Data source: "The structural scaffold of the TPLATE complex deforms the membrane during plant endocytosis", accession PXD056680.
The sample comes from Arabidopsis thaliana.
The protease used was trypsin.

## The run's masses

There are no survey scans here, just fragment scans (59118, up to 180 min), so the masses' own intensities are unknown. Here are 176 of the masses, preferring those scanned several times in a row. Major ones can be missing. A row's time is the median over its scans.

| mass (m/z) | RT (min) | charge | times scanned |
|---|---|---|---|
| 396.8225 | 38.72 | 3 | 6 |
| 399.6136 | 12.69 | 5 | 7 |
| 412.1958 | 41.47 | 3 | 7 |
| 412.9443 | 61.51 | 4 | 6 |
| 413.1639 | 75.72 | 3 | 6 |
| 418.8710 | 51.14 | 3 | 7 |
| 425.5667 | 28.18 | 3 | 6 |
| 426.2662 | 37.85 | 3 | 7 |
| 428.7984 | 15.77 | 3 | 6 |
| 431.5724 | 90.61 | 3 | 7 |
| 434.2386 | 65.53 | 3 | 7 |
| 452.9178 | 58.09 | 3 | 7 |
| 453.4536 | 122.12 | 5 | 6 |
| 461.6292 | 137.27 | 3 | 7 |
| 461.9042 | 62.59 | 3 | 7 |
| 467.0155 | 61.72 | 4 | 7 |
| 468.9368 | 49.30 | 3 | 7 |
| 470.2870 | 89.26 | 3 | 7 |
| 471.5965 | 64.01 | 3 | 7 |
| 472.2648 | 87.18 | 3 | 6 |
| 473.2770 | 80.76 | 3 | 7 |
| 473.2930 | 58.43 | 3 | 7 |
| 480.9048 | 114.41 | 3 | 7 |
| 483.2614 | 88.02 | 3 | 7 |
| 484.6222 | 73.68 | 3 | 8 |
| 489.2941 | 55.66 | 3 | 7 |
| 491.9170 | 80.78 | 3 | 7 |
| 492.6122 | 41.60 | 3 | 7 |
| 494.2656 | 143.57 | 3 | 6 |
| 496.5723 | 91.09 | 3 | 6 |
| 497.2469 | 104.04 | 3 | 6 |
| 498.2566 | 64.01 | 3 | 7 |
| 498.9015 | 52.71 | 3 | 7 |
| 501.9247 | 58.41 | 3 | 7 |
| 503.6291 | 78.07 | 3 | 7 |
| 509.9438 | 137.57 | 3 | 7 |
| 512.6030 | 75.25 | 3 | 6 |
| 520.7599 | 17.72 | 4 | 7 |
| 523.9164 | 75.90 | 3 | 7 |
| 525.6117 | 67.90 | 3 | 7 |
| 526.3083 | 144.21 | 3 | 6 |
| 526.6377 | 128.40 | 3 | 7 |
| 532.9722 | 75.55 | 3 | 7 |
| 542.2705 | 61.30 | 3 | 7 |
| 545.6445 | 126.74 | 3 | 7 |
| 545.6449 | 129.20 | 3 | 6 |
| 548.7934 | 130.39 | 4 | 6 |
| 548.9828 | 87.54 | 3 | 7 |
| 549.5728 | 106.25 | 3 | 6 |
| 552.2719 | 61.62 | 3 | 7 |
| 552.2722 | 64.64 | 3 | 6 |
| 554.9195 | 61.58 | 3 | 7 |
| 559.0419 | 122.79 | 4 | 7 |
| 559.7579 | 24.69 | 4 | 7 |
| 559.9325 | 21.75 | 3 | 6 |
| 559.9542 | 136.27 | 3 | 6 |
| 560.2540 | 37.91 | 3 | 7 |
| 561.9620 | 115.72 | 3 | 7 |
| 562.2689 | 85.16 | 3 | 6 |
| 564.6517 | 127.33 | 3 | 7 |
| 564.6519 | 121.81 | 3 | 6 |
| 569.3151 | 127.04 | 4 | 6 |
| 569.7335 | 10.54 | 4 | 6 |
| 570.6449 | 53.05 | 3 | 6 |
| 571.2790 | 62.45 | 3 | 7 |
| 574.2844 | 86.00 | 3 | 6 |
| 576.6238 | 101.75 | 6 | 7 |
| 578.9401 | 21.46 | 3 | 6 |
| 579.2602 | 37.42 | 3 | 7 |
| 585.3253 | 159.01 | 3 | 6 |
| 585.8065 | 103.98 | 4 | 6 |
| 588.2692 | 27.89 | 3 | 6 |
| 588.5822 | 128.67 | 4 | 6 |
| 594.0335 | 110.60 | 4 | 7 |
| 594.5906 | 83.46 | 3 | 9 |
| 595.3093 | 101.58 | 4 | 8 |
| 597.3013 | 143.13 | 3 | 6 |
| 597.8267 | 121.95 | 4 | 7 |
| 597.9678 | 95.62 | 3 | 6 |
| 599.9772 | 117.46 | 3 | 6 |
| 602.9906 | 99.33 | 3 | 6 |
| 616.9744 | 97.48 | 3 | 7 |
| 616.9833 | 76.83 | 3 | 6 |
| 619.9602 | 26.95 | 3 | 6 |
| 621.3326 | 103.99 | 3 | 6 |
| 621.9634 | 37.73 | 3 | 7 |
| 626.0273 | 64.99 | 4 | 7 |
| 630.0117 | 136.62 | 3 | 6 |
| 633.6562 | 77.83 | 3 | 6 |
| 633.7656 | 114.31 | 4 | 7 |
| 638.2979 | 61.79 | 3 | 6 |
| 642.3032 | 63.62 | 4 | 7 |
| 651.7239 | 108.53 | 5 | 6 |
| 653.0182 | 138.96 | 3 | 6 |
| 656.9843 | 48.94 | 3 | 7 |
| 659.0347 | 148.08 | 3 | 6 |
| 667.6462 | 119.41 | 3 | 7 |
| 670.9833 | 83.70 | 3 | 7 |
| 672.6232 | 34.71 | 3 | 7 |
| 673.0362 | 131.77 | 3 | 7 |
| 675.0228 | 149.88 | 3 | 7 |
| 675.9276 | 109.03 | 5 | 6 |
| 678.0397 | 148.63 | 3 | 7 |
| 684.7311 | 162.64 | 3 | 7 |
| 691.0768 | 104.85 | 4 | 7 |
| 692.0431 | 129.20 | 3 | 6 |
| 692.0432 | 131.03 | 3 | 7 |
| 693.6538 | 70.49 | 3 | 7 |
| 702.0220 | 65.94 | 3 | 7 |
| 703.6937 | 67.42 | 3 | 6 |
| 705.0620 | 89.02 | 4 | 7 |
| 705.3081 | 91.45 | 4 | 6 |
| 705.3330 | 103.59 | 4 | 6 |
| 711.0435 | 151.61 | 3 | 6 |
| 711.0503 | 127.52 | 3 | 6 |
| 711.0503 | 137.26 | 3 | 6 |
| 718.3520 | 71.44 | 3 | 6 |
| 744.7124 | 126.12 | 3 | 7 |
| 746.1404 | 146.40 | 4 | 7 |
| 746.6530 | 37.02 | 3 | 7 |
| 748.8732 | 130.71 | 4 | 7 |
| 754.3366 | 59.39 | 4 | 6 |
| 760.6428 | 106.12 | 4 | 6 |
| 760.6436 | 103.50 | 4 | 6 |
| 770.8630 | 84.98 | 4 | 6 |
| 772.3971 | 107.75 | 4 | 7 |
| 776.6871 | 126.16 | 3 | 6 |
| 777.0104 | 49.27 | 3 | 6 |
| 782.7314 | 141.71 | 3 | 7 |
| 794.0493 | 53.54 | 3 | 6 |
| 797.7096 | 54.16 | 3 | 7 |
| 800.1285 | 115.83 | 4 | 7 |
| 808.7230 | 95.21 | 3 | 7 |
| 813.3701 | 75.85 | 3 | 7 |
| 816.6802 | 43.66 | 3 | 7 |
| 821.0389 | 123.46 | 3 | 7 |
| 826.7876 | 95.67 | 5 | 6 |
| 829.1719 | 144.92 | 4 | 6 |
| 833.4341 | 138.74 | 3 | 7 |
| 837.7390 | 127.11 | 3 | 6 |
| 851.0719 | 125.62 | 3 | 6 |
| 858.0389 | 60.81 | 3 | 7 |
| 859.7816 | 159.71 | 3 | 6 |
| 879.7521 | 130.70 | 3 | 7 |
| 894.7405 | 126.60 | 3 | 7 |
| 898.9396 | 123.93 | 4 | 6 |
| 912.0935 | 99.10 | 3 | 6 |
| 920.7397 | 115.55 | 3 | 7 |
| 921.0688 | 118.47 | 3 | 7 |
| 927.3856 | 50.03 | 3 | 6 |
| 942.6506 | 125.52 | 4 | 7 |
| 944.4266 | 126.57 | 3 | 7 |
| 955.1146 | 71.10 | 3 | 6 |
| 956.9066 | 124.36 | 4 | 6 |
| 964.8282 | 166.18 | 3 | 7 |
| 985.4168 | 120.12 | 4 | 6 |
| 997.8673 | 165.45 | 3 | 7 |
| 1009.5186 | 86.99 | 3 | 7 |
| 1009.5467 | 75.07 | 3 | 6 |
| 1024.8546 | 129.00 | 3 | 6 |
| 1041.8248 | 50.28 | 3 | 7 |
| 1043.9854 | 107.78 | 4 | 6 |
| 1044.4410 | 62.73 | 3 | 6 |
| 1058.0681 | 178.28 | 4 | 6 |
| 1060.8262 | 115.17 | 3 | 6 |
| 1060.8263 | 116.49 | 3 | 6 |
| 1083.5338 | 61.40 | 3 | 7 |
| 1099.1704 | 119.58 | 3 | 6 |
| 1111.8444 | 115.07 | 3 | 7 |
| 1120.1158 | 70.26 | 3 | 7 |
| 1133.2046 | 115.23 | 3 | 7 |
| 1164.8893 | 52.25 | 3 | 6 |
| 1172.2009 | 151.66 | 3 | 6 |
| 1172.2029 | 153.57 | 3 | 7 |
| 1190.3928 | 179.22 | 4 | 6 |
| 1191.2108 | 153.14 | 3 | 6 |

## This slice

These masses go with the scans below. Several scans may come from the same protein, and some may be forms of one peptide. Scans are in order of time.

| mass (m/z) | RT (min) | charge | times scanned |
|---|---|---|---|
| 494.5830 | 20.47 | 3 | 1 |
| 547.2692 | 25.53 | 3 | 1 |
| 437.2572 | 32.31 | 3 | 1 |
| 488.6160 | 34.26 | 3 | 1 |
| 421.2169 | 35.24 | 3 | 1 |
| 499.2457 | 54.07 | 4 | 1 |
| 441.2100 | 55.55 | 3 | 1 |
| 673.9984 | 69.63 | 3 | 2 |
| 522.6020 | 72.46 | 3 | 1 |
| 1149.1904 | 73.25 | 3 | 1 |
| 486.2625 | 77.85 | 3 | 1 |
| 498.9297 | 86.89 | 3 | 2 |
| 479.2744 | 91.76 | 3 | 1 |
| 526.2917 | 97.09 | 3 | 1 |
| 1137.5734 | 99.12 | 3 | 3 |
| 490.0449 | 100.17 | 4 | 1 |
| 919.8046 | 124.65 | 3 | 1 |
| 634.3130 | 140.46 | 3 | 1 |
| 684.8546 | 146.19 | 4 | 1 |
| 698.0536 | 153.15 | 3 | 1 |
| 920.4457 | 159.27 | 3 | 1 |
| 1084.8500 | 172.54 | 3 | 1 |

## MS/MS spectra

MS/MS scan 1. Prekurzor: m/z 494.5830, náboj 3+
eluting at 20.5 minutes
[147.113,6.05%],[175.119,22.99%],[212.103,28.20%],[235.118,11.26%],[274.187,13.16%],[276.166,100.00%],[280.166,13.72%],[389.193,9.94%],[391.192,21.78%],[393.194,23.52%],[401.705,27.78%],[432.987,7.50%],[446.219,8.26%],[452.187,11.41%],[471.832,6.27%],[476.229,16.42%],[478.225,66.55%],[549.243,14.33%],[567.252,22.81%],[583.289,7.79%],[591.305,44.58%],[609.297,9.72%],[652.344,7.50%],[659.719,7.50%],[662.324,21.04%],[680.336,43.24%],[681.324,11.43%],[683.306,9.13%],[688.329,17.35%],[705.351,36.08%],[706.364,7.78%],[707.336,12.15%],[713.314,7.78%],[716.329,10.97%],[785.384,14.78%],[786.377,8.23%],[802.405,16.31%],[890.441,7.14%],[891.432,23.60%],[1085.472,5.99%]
First choice: IPHSSSAPNLSDTR - 0.99
From: RING-type E3 ubiquitin transferase (AT9943_LOCUS14288, A0A7G2EW26)
Assigned peaks: 276.166 y2, 478.225 y4, 591.305 y5, 680.336 b7, 705.351 y6, 212.103 internal-PN, 401.705 y7++, 891.432 b9, 393.194 y7-NH3++, 175.119 y1, 567.252 internal-PHSSSA, 391.192 y3, 662.324 b7-H2O, 688.329 y6-NH3, 802.405 y7, 785.384 y7-NH3, 235.118 internal-PH, 389.193 b8++, 609.297 b6, 446.219 b9++, 652.344 a7

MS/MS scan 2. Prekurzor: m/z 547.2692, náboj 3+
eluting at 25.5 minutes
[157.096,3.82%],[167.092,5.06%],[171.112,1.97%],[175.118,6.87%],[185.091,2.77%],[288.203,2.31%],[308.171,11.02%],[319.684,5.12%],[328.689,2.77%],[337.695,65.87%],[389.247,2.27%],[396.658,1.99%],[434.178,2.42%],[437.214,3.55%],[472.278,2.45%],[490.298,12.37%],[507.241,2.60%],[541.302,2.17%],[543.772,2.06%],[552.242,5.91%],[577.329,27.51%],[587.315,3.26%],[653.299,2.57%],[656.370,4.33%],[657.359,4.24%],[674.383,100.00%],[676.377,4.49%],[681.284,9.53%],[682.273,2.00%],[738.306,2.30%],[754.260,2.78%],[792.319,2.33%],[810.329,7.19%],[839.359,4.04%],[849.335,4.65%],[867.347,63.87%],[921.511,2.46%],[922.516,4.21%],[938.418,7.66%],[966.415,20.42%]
First choice: [Carbamidomethyl]-LHEDEEGVPSTTLR - 0.75; alternatively LH[Carbamidomethyl]EDEEGVPSTTLR - 0.15
These differ only in where the modification sits.
From: Cyclin-dependent kinase B2-1 (CDKB2-1, Q8LF80)
Assigned peaks (first sequence): 674.383 y6, 337.695 y6++, 867.347 b7, 577.329 y5, 966.415 b8, 490.298 y4, 308.171 b2, 681.284 b5, 938.418 a8, 810.329 b6, 175.118 y1, 552.242 b4, 849.335 b7-H2O, 656.370 y6-H2O, 657.359 y6-NH3, 157.096 internal-GV, 437.214 b3, 328.689 y6-H2O++, 185.091 internal-PS, 434.178 b7++, 792.319 b6-H2O, 288.203 y2, 389.247 y3, 396.658 b6-H2O++, 171.112 b1

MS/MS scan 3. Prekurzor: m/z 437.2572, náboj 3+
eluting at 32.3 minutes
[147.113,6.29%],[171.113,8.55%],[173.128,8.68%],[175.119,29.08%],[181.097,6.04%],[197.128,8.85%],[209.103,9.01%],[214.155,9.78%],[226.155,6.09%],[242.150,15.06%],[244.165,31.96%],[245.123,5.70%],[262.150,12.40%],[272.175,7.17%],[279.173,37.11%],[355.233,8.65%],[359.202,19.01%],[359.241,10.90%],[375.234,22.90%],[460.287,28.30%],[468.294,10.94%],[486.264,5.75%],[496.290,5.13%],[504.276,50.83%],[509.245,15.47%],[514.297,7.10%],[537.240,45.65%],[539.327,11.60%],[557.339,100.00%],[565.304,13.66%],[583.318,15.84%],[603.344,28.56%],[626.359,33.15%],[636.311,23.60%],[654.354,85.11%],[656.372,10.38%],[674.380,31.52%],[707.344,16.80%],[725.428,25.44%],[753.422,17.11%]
First choice: RPIESAVPTLAR - 0.99
From: Vacuolar-sorting protein BRO1 (BRO1, F4HXZ1)
Assigned peaks: 557.339 y5, 654.354 b6, 279.173 y5++, 626.359 a6, 175.119 y1, 460.287 y4, 725.428 a7, 753.422 b7, 583.318 b5, 565.304 b5-H2O, 539.327 y5-H2O, 468.294 a4, 359.241 y3, 197.128 internal-VP, 171.113 internal-AV, 496.290 b4

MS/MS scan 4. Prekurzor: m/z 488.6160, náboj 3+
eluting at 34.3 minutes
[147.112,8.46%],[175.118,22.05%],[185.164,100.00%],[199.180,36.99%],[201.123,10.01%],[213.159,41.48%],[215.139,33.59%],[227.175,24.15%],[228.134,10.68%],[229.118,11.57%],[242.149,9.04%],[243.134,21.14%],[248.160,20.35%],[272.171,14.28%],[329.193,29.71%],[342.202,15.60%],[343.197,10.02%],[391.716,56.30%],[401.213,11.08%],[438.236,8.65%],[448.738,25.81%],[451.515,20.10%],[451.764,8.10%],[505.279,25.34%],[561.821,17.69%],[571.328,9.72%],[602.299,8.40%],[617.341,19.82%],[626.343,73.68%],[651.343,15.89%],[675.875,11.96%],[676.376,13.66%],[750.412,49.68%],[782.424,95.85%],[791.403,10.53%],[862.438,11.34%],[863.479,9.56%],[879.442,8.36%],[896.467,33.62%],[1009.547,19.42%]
First choice: LVEILNPNNKPGR - 0.99
From: Phospho-2-dehydro-3-deoxyheptonate aldolase 1, chloroplastic (DHS1, P29976)
Assigned peaks: 185.164 a2, 782.424 y7, 626.343 y11++, 391.716 y7++, 213.159 b2, 199.180 internal-IL-CO, 896.467 y8, 215.139 internal-EI-CO, 329.193 y3, 448.738 y8++, 505.279 y9++, 227.175 internal-IL, 175.118 y1, 243.134 internal-EI, 617.341 y11-H2O++, 1009.547 y9, 561.821 y10++, 342.202 b3, 676.376 y12++ isotope, 675.875 y12++, 229.118 internal-VE, 228.134 internal-LN, 201.123 internal-VE-CO, 571.328 y5, 879.442 y8-NH3

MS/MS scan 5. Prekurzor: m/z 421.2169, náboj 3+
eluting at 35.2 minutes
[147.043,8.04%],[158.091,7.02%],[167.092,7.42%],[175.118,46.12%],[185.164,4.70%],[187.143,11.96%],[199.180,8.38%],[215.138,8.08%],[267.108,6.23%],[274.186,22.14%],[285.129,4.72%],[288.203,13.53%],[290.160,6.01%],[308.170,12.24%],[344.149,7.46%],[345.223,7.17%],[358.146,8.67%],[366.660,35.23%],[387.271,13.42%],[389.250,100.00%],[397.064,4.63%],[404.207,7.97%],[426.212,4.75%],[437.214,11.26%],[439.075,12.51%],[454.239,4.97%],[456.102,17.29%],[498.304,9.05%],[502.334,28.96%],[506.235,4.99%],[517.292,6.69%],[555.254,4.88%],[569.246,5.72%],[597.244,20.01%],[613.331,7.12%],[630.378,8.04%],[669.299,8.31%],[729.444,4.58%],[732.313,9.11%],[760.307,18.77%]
First choice: GLHEC[Carbamidomethyl]YITLR - 0.99
From: Uncharacterized protein (At2g41960, A0A178VTC6)
Assigned peaks: 389.250 y3, 175.118 y1, 502.334 y4, 597.244 b5, 760.307 b6, 288.203 y2, 308.170 b3, 187.143 internal-IT-CO, 437.214 b4, 732.313 a6, 215.138 internal-IT, 158.091 y1-NH3, 267.108 internal-HE, 290.160 b3-H2O, 569.246 a5

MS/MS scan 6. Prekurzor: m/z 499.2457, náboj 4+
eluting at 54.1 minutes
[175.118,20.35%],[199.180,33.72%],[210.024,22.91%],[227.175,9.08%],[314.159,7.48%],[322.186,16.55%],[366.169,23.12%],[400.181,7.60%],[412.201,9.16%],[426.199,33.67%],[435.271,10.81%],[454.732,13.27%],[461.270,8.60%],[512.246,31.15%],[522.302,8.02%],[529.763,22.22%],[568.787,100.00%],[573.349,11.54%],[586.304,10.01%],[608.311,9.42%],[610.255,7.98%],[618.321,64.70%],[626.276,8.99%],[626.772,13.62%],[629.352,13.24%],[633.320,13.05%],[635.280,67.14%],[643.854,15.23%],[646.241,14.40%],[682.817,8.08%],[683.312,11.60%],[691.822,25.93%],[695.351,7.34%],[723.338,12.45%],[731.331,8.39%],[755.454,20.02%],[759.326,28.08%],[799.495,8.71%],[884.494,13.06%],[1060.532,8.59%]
First choice: GDDRDSLVIDRDDTVFR - 0.99
From: Uncharacterized protein F8M21_160 (F8M21_160, Q9LXF5)
Assigned peaks: 568.787 y9++, 618.321 y10++, 512.246 y8++, 759.326 b7, 175.118 y1, 322.186 y2, 646.241 b6, 454.732 y7++, 731.331 a7, 522.302 y4

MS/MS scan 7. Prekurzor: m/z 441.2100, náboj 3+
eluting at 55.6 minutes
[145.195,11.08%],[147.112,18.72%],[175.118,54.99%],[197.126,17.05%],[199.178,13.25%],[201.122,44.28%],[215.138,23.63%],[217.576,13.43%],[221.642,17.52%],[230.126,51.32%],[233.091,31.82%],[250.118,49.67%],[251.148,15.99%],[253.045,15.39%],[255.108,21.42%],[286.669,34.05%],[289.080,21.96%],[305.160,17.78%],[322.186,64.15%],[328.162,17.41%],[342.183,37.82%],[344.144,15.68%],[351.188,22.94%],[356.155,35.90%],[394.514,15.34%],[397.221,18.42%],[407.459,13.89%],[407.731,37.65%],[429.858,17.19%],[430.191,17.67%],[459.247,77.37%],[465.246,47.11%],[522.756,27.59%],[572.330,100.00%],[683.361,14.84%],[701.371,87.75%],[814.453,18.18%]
First choice: NYDDLEIHFR - 0.99
From: RING-type E3 ubiquitin transferase (AT9943_LOCUS14288, A0A7G2EW26)
Assigned peaks: 572.330 y4, 701.371 y5, 459.247 y3, 322.186 y2, 175.118 y1, 230.126 y3++, 250.118 a2, 465.246 y7++, 342.183 y5-H2O++, 407.731 y6++, 286.669 y4++, 522.756 y8++, 351.188 y5++, 814.453 y6, 305.160 y2-NH3, 251.148 internal-IH, 344.144 internal-DDL, 683.361 y5-H2O

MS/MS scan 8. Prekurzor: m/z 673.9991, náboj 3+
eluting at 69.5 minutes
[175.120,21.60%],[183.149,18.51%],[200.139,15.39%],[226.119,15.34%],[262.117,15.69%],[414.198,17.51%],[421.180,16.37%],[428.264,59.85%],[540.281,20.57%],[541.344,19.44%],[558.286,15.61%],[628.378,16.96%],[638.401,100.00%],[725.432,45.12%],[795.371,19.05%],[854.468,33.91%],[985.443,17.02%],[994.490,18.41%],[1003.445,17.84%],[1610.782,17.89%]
First choice: SESINHSFTYESPLPVGR - 0.90
From: Proteasome subunit alpha type-1-A (PAF1, P34066) (or a close relative)
Assigned peaks: 638.401 y6, 428.264 y4, 725.432 y7, 854.468 y8, 175.120 y1, 541.344 y5, 1003.445 b9, 985.443 b9-H2O

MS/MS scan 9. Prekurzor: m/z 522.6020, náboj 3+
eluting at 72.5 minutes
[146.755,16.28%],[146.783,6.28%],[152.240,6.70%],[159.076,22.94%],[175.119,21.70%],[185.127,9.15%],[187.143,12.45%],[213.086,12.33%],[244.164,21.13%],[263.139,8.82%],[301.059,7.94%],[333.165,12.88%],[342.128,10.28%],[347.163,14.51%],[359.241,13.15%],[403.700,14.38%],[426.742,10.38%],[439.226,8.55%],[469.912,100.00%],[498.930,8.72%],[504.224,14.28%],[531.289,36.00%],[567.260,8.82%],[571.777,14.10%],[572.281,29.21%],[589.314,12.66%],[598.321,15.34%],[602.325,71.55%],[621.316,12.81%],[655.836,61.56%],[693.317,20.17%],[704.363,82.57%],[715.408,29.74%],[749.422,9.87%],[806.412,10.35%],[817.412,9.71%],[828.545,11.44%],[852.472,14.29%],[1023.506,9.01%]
First choice: ASPDELTHIAGDLAR - 0.99
From: Embryo defective 2423 (EMB2423, F4JF17)
Assigned peaks: 469.912 y13+++, 704.363 y13++, 602.325 y6, 655.836 y12++, 531.289 y5, 715.408 y7, 159.076 b2, 175.119 y1, 693.317 internal-PDELTH, 598.321 y11++, 852.472 y8, 359.241 y3, 589.314 y11-H2O++, 213.086 internal-PD, 426.742 y8++, 342.128 internal-PDE, 185.127 internal-IA

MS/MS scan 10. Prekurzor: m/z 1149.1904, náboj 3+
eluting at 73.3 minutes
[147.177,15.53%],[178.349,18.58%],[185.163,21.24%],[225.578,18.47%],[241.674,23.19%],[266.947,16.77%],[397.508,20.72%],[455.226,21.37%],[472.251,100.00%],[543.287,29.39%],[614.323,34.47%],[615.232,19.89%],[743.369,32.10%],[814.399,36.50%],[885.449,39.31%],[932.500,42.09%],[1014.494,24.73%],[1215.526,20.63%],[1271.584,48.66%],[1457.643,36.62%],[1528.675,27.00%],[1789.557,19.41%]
First choice: VIDTFEKVPEEEEGEGEAGEGEAEAAEAAPAER - 0.90
From: Proteasome subunit alpha type-1-A (PAF1, P34066)
Assigned peaks: 472.251 y4, 1271.584 y13, 932.500 b8, 885.449 y9, 1457.643 y15, 814.399 y8, 614.323 y6, 743.369 y7, 543.287 y5, 1528.675 y16, 1014.494 y10, 455.226 y4-NH3, 185.163 a2

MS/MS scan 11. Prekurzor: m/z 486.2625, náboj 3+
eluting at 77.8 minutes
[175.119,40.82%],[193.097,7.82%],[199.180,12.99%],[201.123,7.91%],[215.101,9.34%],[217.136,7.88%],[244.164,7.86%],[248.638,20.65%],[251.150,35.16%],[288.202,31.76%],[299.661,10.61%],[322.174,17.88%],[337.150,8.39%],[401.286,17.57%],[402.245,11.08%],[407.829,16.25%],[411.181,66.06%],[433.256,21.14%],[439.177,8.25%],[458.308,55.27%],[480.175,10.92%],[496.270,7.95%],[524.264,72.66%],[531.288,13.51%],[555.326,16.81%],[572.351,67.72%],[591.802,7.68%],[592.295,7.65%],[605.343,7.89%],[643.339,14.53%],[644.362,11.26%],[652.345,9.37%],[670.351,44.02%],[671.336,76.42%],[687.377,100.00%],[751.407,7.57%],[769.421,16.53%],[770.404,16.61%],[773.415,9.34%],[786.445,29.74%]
First choice: LHC[Carbamidomethyl]IFVDNGLLR - 0.99
From: GMP synthase [glutamine-hydrolyzing] (AXX17_At1g57100, A0A178W8M8)
Assigned peaks: 687.377 y6, 671.336 b5, 524.264 b4, 572.351 y5, 411.181 b3, 458.308 y4, 670.351 y6-NH3, 175.119 y1, 251.150 b2, 288.202 y2, 786.445 y7, 401.286 y3, 555.326 y5-NH3, 770.404 b6, 769.421 y7-NH3, 643.339 a5, 215.101 internal-VD, 496.270 a4

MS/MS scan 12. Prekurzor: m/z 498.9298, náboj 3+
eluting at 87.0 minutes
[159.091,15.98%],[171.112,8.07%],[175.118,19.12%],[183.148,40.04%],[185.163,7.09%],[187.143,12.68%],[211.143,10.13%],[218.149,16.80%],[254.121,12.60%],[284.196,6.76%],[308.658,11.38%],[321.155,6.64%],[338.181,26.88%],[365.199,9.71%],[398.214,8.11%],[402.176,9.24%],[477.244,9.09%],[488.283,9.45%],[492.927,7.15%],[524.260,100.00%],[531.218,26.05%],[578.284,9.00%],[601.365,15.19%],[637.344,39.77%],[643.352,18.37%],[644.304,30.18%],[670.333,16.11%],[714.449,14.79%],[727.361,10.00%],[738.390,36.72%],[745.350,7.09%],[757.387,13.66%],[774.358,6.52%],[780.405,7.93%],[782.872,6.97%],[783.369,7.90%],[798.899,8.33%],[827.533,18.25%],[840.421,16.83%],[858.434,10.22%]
First choice: YTHEILTLWYR - 0.99
From: Cyclin-dependent kinase B2-1 (CDKB2-1, Q8LF80) (or a close relative)
Assigned peaks: 524.260 y3, 637.344 y4, 738.390 y5, 644.304 b5, 338.181 y2, 531.218 b4, 175.118 y1, 840.421 b7-H2O, 159.091 immonium W, 757.387 b6, 254.121 y3-NH3++, 858.434 b7, 402.176 b3, 492.927 parent-H2O+++, 321.155 y2-NH3

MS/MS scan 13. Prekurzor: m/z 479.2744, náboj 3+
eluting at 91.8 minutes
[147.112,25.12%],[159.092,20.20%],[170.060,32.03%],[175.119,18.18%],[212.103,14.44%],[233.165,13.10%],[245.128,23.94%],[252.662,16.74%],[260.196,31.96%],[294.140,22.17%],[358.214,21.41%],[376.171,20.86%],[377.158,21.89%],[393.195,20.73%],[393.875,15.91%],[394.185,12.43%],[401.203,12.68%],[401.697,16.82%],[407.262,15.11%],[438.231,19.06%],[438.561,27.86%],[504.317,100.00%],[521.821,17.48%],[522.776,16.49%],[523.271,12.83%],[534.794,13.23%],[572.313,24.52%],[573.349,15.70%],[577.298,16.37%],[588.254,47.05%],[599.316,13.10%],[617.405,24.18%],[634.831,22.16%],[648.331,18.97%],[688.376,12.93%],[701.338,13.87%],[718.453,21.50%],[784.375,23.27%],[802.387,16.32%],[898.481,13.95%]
First choice: QQHPNLTIPFLK - 0.99
From: hypothetical protein (AT9943_LOCUS5896, A0A7G2EA08)
Assigned peaks: 504.317 y4, 588.254 b5-NH3, 260.196 y2, 147.112 y1, 617.405 y5, 245.128 internal-PF, 294.140 b5-H2O++, 377.158 b3-NH3, 718.453 y6, 358.214 internal-IPF, 376.171 b3-H2O, 521.821 y9++, 401.697 b7-NH3++, 252.662 y4++, 802.387 b7-NH3, 407.262 y3, 212.103 internal-PN, 701.338 b6-NH3, 401.203 b7-H2O++, 394.185 b3

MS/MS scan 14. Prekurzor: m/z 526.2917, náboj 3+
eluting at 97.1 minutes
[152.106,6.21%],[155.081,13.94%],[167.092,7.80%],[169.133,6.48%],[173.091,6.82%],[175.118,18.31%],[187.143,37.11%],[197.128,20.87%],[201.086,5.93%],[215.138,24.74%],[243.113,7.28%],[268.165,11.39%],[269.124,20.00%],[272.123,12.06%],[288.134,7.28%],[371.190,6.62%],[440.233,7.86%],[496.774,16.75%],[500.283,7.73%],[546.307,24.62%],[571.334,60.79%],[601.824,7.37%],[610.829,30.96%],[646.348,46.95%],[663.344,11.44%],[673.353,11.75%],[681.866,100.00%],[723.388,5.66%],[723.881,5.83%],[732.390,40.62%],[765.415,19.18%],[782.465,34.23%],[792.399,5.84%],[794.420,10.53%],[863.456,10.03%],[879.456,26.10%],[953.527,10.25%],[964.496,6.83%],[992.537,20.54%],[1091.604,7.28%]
First choice: LTAAEVLNH[Carbamidomethyl]PWIR - 0.90
From: Calcium-dependent protein kinase 3 (CPK3, Q42479)
Assigned peaks: 681.866 y11++, 571.334 y4, 646.348 y10++, 732.390 y12++, 187.143 a2, 610.829 y9++, 879.456 y6, 215.138 b2, 546.307 y8++, 197.128 b2-H2O, 992.537 y7, 765.415 y5, 175.118 y1, 496.774 y7++, 155.081 internal-TA-H2O, 272.123 internal-AAE, 673.353 y11-NH3++, 268.165 b3-H2O, 440.233 y6++, 601.824 y9-H2O++, 1091.604 y8, 173.091 internal-TA, 371.190 internal-AAEV, 201.086 internal-AE, 723.881 y12-NH3++, 723.388 y12-H2O++

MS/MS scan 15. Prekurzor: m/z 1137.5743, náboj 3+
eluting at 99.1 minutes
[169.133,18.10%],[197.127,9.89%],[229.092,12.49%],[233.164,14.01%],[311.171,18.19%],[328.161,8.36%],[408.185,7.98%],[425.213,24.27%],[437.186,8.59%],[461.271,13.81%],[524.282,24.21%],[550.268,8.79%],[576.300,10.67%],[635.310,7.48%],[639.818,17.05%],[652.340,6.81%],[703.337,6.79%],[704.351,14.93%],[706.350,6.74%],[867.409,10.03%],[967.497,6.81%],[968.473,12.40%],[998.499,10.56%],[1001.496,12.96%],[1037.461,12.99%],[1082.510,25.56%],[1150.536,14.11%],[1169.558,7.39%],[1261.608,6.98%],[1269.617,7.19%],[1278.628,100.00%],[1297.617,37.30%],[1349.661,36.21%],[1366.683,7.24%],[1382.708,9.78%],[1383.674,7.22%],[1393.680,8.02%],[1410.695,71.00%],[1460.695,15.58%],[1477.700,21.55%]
First choice: FIDEGTVVHGNQIPVNNVQAPVNTYQDTAAAK - 0.90
From: Nuclear transport factor 2 (NTF2) family protein with RNA binding (RRM-RBD-RNP motifs) domain-containing protein (At3g25150, F4J8X6)
Assigned peaks: 1278.628 y12, 1410.695 b13, 1297.617 b12, 1349.661 y13, 1082.510 y10, 425.213 y8-H2O++, 524.282 internal-PVNNV, 1477.700 y14, 311.171 internal-PVN, 169.133 internal-PV-CO, 639.818 y12++, 1460.695 y14-NH3, 704.351 y7, 233.164 a2, 461.271 y5, 229.092 internal-NN, 968.473 y9, 576.300 y6, 998.499 b9, 867.409 y8, 197.127 internal-PV, 1382.708 a13, 437.186 internal-HGNQ, 328.161 internal-VNN, 1393.680 b13-NH3, 1169.558 b11, 1269.617 a12, 1261.608 y12-NH3, 652.340 internal-PVNNVQ, 967.497 b18++, 703.337 internal-PVNTYQ

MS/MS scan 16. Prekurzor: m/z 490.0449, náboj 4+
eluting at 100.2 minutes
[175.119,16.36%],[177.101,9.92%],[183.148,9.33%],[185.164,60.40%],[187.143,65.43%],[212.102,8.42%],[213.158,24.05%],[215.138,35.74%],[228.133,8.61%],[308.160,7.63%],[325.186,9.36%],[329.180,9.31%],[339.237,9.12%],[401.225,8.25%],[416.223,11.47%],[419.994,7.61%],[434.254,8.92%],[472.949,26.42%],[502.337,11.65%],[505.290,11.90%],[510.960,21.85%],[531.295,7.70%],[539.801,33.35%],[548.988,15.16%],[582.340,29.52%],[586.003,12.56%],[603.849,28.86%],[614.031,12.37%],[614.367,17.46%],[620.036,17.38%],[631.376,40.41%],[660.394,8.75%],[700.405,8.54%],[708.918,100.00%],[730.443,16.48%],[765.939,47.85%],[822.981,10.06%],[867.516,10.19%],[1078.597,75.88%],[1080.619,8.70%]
First choice: VLTLNPLKPNHVETLLR - 0.99
From: AAA-type ATPase family protein (At1g24290, O48696)
Assigned peaks: 708.918 y12++, 1078.597 y9, 187.143 internal-LT-CO, 185.164 a2, 765.939 y13++, 631.376 y5, 215.138 internal-LT, 539.801 y9++, 582.340 y15+++, 603.849 y10++, 472.949 y12+++, 213.158 b2, 510.960 y13+++, 614.367 b11++, 620.036 y16+++, 730.443 y6, 175.119 y1, 502.337 y4, 325.186 internal-LNP, 329.180 internal-TLN, 339.237 internal-PLK, 434.254 y7++, 660.394 y11++, 228.133 internal-LN, 700.405 y12-NH3++, 212.102 internal-NP, 531.295 y9-NH3++

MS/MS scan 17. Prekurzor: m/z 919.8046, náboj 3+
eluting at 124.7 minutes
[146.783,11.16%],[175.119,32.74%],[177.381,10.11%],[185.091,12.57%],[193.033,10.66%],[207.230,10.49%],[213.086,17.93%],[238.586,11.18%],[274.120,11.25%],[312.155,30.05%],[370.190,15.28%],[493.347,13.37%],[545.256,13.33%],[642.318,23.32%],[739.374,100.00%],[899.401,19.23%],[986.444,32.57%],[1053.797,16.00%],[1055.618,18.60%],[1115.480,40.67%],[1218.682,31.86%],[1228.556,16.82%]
First choice: KPAFLVQGTLYPDVIESC[Carbamidomethyl]PPPGTDR - 0.90
From: GMP synthase [glutamine-hydrolyzing] (AXX17_At1g57100, A0A178W8M8)
Assigned peaks: 739.374 y7, 1115.480 y10, 175.119 y1, 986.444 y9, 1218.682 b11, 312.155 internal-PDV, 642.318 y6, 899.401 y8, 1055.618 b10, 213.086 internal-PD, 1228.556 y11, 370.190 y7++, 185.091 internal-PD-CO

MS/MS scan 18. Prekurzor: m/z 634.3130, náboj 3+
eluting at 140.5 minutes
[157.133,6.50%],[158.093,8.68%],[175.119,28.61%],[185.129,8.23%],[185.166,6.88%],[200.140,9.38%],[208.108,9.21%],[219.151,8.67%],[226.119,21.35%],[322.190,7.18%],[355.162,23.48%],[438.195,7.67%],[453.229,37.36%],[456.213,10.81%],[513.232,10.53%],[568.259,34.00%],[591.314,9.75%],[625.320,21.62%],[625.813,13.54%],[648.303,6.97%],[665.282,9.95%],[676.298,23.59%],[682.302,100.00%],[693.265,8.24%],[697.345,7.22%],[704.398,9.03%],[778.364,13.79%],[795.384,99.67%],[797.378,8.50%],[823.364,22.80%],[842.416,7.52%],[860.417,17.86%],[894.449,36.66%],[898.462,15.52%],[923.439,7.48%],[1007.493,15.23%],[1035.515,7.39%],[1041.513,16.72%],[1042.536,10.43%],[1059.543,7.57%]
First choice: LAPQETGYFVLNDMFR - 0.99
From: Nuclear transport factor 2 (NTF2) family protein with RNA binding (RRM-RBD-RNP motifs) domain-containing protein (At3g25150, F4J8X6)
Assigned peaks: 682.302 y5, 795.384 y6, 453.229 y3, 894.449 y7, 568.259 y4, 175.119 y1, 676.298 internal-PQETGY, 355.162 internal-PQE, 226.119 internal-PQ, 860.417 b8, 1041.513 y8, 1007.493 b9, 778.364 y6-NH3, 456.213 internal-PQET, 513.232 internal-PQETG, 665.282 y5-NH3, 158.093 y1-NH3, 185.129 b2, 842.416 b8-H2O, 697.345 b7, 322.190 y2, 157.133 a2

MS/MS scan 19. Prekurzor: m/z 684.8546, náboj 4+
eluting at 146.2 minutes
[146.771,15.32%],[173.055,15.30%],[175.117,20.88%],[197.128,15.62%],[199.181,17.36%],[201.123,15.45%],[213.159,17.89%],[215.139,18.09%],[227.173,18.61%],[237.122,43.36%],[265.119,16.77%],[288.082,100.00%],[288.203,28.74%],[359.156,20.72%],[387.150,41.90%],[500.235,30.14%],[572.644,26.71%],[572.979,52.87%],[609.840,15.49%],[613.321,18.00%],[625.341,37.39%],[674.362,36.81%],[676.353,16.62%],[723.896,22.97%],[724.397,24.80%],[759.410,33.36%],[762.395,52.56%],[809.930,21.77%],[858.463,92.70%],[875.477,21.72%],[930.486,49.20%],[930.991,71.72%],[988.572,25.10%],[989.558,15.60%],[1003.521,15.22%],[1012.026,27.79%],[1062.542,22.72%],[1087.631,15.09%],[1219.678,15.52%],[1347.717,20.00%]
First choice: DGDVLLTYGSPTAVEMVILHAHELR - 0.50; alternatively DGDVLLTYGSPTAVEMVLLHAHELR - 0.50
Mass alone cannot separate the I and L versions.
From: Translation initiation factor eIF2B subunit delta (At5g38640, A0A654G655)
Assigned peaks (first sequence): 288.082 b3, 858.463 y15++, 930.991 y17++ isotope, 572.979 y15+++ isotope, 762.395 y6, 930.486 y17++, 237.122 internal-TY-CO, 387.150 b4, 625.341 y5, 674.362 y11++, 759.410 y13++, 500.235 b5, 288.203 y2, 1012.026 y18++, 572.644 y15+++, 988.572 y8, 724.397 y12++ isotope, 723.896 y12++, 1062.542 y19++, 809.930 y14++, 875.477 y7, 175.117 y1, 359.156 a4, 1347.717 y11, 227.173 internal-LL, 215.139 internal-LT, 613.321 b6, 213.159 internal-VL, 199.181 internal-LL-CO, 265.119 internal-TY, 197.128 internal-LT-H2O, 609.840 y10++, 173.055 b2, 1003.521 y18-NH3++, 1087.631 y9

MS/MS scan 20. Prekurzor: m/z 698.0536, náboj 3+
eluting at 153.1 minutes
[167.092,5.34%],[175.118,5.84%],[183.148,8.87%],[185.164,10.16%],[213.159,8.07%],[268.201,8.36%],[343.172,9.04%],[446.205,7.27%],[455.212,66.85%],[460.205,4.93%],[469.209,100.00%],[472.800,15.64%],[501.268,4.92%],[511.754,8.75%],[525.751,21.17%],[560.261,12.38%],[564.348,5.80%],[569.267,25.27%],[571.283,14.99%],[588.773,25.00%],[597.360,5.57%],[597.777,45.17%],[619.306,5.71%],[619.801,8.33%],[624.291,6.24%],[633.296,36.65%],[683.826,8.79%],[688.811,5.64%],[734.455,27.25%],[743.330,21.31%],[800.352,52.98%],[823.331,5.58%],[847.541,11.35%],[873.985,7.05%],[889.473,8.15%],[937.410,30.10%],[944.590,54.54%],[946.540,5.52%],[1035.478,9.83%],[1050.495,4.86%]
First choice: VIVGDLYC[Carbamidomethyl]DIPLGLYIIR - 0.90
From: Sm-like protein LSM1A (LSM1A, Q945P8)
Assigned peaks: 944.590 y8, 734.455 y6, 472.800 y8++, 847.541 y7, 185.164 a2, 1035.478 b9, 213.159 b2, 175.118 y1, 564.348 y4, 597.360 b6

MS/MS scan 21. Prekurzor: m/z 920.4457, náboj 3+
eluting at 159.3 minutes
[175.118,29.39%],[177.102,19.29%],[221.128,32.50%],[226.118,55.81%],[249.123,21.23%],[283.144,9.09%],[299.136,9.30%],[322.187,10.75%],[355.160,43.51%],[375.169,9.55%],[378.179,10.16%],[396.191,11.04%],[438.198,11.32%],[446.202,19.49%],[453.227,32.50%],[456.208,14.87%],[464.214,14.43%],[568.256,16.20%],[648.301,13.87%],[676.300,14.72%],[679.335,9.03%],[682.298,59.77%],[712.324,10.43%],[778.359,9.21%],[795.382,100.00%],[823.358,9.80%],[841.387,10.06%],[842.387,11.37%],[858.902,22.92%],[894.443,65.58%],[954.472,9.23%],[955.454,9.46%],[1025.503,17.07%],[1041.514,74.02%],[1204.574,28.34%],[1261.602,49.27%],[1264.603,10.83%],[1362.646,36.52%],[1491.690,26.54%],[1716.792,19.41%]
Relative to scan 18, this peptide measures about 858.40 Da heavier. Recurring here: that scan's y1, y2, y3, y4, y5, y6, y7 and y8.
First choice: TFSQTFFLAPQETGYFVLNDMFR - 0.99
From: Nuclear transport factor 2 (NTF2) family protein with RNA binding (RRM-RBD-RNP motifs) domain-containing protein (At3g25150, F4J8X6)
Assigned peaks: 795.382 y6, 1041.514 y8, 894.443 y7, 682.298 y5, 226.118 internal-PQ, 1261.602 y10, 355.160 internal-PQE, 1362.646 y11, 221.128 a2, 453.227 y3, 175.118 y1, 1204.574 y9, 1491.690 y12, 858.902 y14++, 249.123 b2, 446.202 b4-H2O, 1716.792 y14, 1025.503 b9-H2O, 568.256 y4, 456.208 internal-PQET, 464.214 b4, 396.191 internal-TFF, 322.187 y2, 712.324 b6, 378.179 internal-TFF-H2O, 841.387 b7-H2O, 955.454 b8-NH3, 954.472 b8-H2O, 778.359 y6-NH3

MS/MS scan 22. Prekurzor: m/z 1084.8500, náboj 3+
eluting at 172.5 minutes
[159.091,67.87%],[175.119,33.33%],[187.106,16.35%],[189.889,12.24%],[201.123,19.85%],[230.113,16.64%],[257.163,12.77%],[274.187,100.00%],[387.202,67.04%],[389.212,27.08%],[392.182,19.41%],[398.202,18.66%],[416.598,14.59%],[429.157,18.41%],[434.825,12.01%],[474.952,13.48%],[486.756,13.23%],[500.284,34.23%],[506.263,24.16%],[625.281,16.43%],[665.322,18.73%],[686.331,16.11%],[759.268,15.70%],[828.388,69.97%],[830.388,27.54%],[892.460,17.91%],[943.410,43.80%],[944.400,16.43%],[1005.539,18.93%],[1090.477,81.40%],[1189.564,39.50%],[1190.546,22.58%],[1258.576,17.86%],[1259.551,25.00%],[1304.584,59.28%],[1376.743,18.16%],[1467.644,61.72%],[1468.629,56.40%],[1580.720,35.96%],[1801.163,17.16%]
First choice: SLWLQDSPSEDITSILYDVFDYFEDVR - 0.99
From: Protein-tyrosine-phosphatase MKP1 (MKP1, Q9C5S1)
Assigned peaks: 274.187 y2, 1090.477 y8, 828.388 y6, 159.091 immonium W, 387.202 b3, 1467.644 y11, 1304.584 y10, 943.410 y7, 1189.564 y9, 1580.720 y12, 500.284 b4, 175.119 y1, 830.388 b7, 389.212 y3, 201.123 b2, 392.182 internal-LYD, 665.322 y5, 1258.576 b11, 257.163 y2-NH3

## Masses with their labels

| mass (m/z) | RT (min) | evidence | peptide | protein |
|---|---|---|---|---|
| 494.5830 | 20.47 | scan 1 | IPHSSSAPNLSDTR | RING-type E3 ubiquitin transferase (A0A7G2EW26) |
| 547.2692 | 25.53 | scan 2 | [Carbamidomethyl]-LHEDEEGVPSTTLR (site uncertain) | CDKB2-1 |
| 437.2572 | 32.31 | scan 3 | RPIESAVPTLAR | BRO1 |
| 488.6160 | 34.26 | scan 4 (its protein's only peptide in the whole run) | LVEILNPNNKPGR | DHS1 (rests on one peptide) |
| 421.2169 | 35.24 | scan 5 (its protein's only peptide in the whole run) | GLHEC[Carbamidomethyl]YITLR | Uncharacterized protein (A0A178VTC6) (rests on one peptide) |
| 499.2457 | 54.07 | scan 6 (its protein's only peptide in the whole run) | GDDRDSLVIDRDDTVFR | Uncharacterized protein F8M21_160 (Q9LXF5) (rests on one peptide) |
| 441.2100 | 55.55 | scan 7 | NYDDLEIHFR | RING-type E3 ubiquitin transferase (A0A7G2EW26) |
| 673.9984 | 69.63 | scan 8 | SESINHSFTYESPLPVGR | PAF1 (or a close relative) |
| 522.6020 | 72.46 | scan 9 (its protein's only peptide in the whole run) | ASPDELTHIAGDLAR | Embryo defective 2423 (F4JF17) (rests on one peptide) |
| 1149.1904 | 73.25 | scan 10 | VIDTFEKVPEEEEGEGEAGEGEAEAAEAAPAER | PAF1 |
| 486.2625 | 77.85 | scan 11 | LHC[Carbamidomethyl]IFVDNGLLR | GMP synthase [glutamine-hydrolyzing] (A0A178W8M8) |
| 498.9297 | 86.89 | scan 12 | YTHEILTLWYR | CDKB2-1 (or a close relative) |
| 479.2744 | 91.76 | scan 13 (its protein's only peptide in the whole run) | QQHPNLTIPFLK | hypothetical protein (A0A7G2EA08) (rests on one peptide) |
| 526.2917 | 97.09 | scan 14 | LTAAEVLNH[Carbamidomethyl]PWIR | CPK3 |
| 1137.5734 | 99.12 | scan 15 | FIDEGTVVHGNQIPVNNVQAPVNTYQDTAAAK | Nuclear transport factor 2 (NTF2) family protein with RNA binding (RRM-RBD-RNP motifs) domain-containing protein (F4J8X6) |
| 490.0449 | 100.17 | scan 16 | VLTLNPLKPNHVETLLR | AAA-type ATPase family protein (O48696) |
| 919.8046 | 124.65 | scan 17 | KPAFLVQGTLYPDVIESC[Carbamidomethyl]PPPGTDR | GMP synthase [glutamine-hydrolyzing] (A0A178W8M8) |
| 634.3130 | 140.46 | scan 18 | LAPQETGYFVLNDMFR | Nuclear transport factor 2 (NTF2) family protein with RNA binding (RRM-RBD-RNP motifs) domain-containing protein (F4J8X6) |
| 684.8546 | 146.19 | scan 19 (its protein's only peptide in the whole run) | DGDVLLTYGSPTAVEMVILHAHELR (I or L uncertain) | Translation initiation factor eIF2B subunit delta (A0A654G655) (rests on one peptide) |
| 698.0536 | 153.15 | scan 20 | VIVGDLYC[Carbamidomethyl]DIPLGLYIIR | LSM1A |
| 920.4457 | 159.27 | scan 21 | TFSQTFFLAPQETGYFVLNDMFR | Nuclear transport factor 2 (NTF2) family protein with RNA binding (RRM-RBD-RNP motifs) domain-containing protein (F4J8X6) |
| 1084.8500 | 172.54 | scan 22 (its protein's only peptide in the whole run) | SLWLQDSPSEDITSILYDVFDYFEDVR | MKP1 (rests on one peptide) |

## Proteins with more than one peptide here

- Scans 1 and 7: 2 peptides of RING-type E3 ubiquitin transferase (AT9943_LOCUS14288, A0A7G2EW26). These scans cover residues 240-249 and 521-534 of its 812 residues.
- Scans 2 and 12: 2 peptides of Cyclin-dependent kinase B2-1 (CDKB2-1, Q8LF80). These scans cover residues 47-60 and 178-188 of its 313 residues. 1 of the peptides could also come from a close relative.
- Scans 8 and 10: 2 peptides of Proteasome subunit alpha type-1-A (PAF1, P34066). These scans cover residues 90-107 and 231-263 of its 278 residues. 1 of the peptides could also come from a close relative.
- Scans 11 and 17: 2 peptides of GMP synthase [glutamine-hydrolyzing] (AXX17_At1g57100, A0A178W8M8). These scans cover residues 255-266 and 333-357 of its 534 residues.
- Scans 15, 18 and 21: 3 peptides of Nuclear transport factor 2 (NTF2) family protein with RNA binding (RRM-RBD-RNP motifs) domain-containing protein (At3g25150, F4J8X6). These scans cover residues 211-265 of its 587 residues.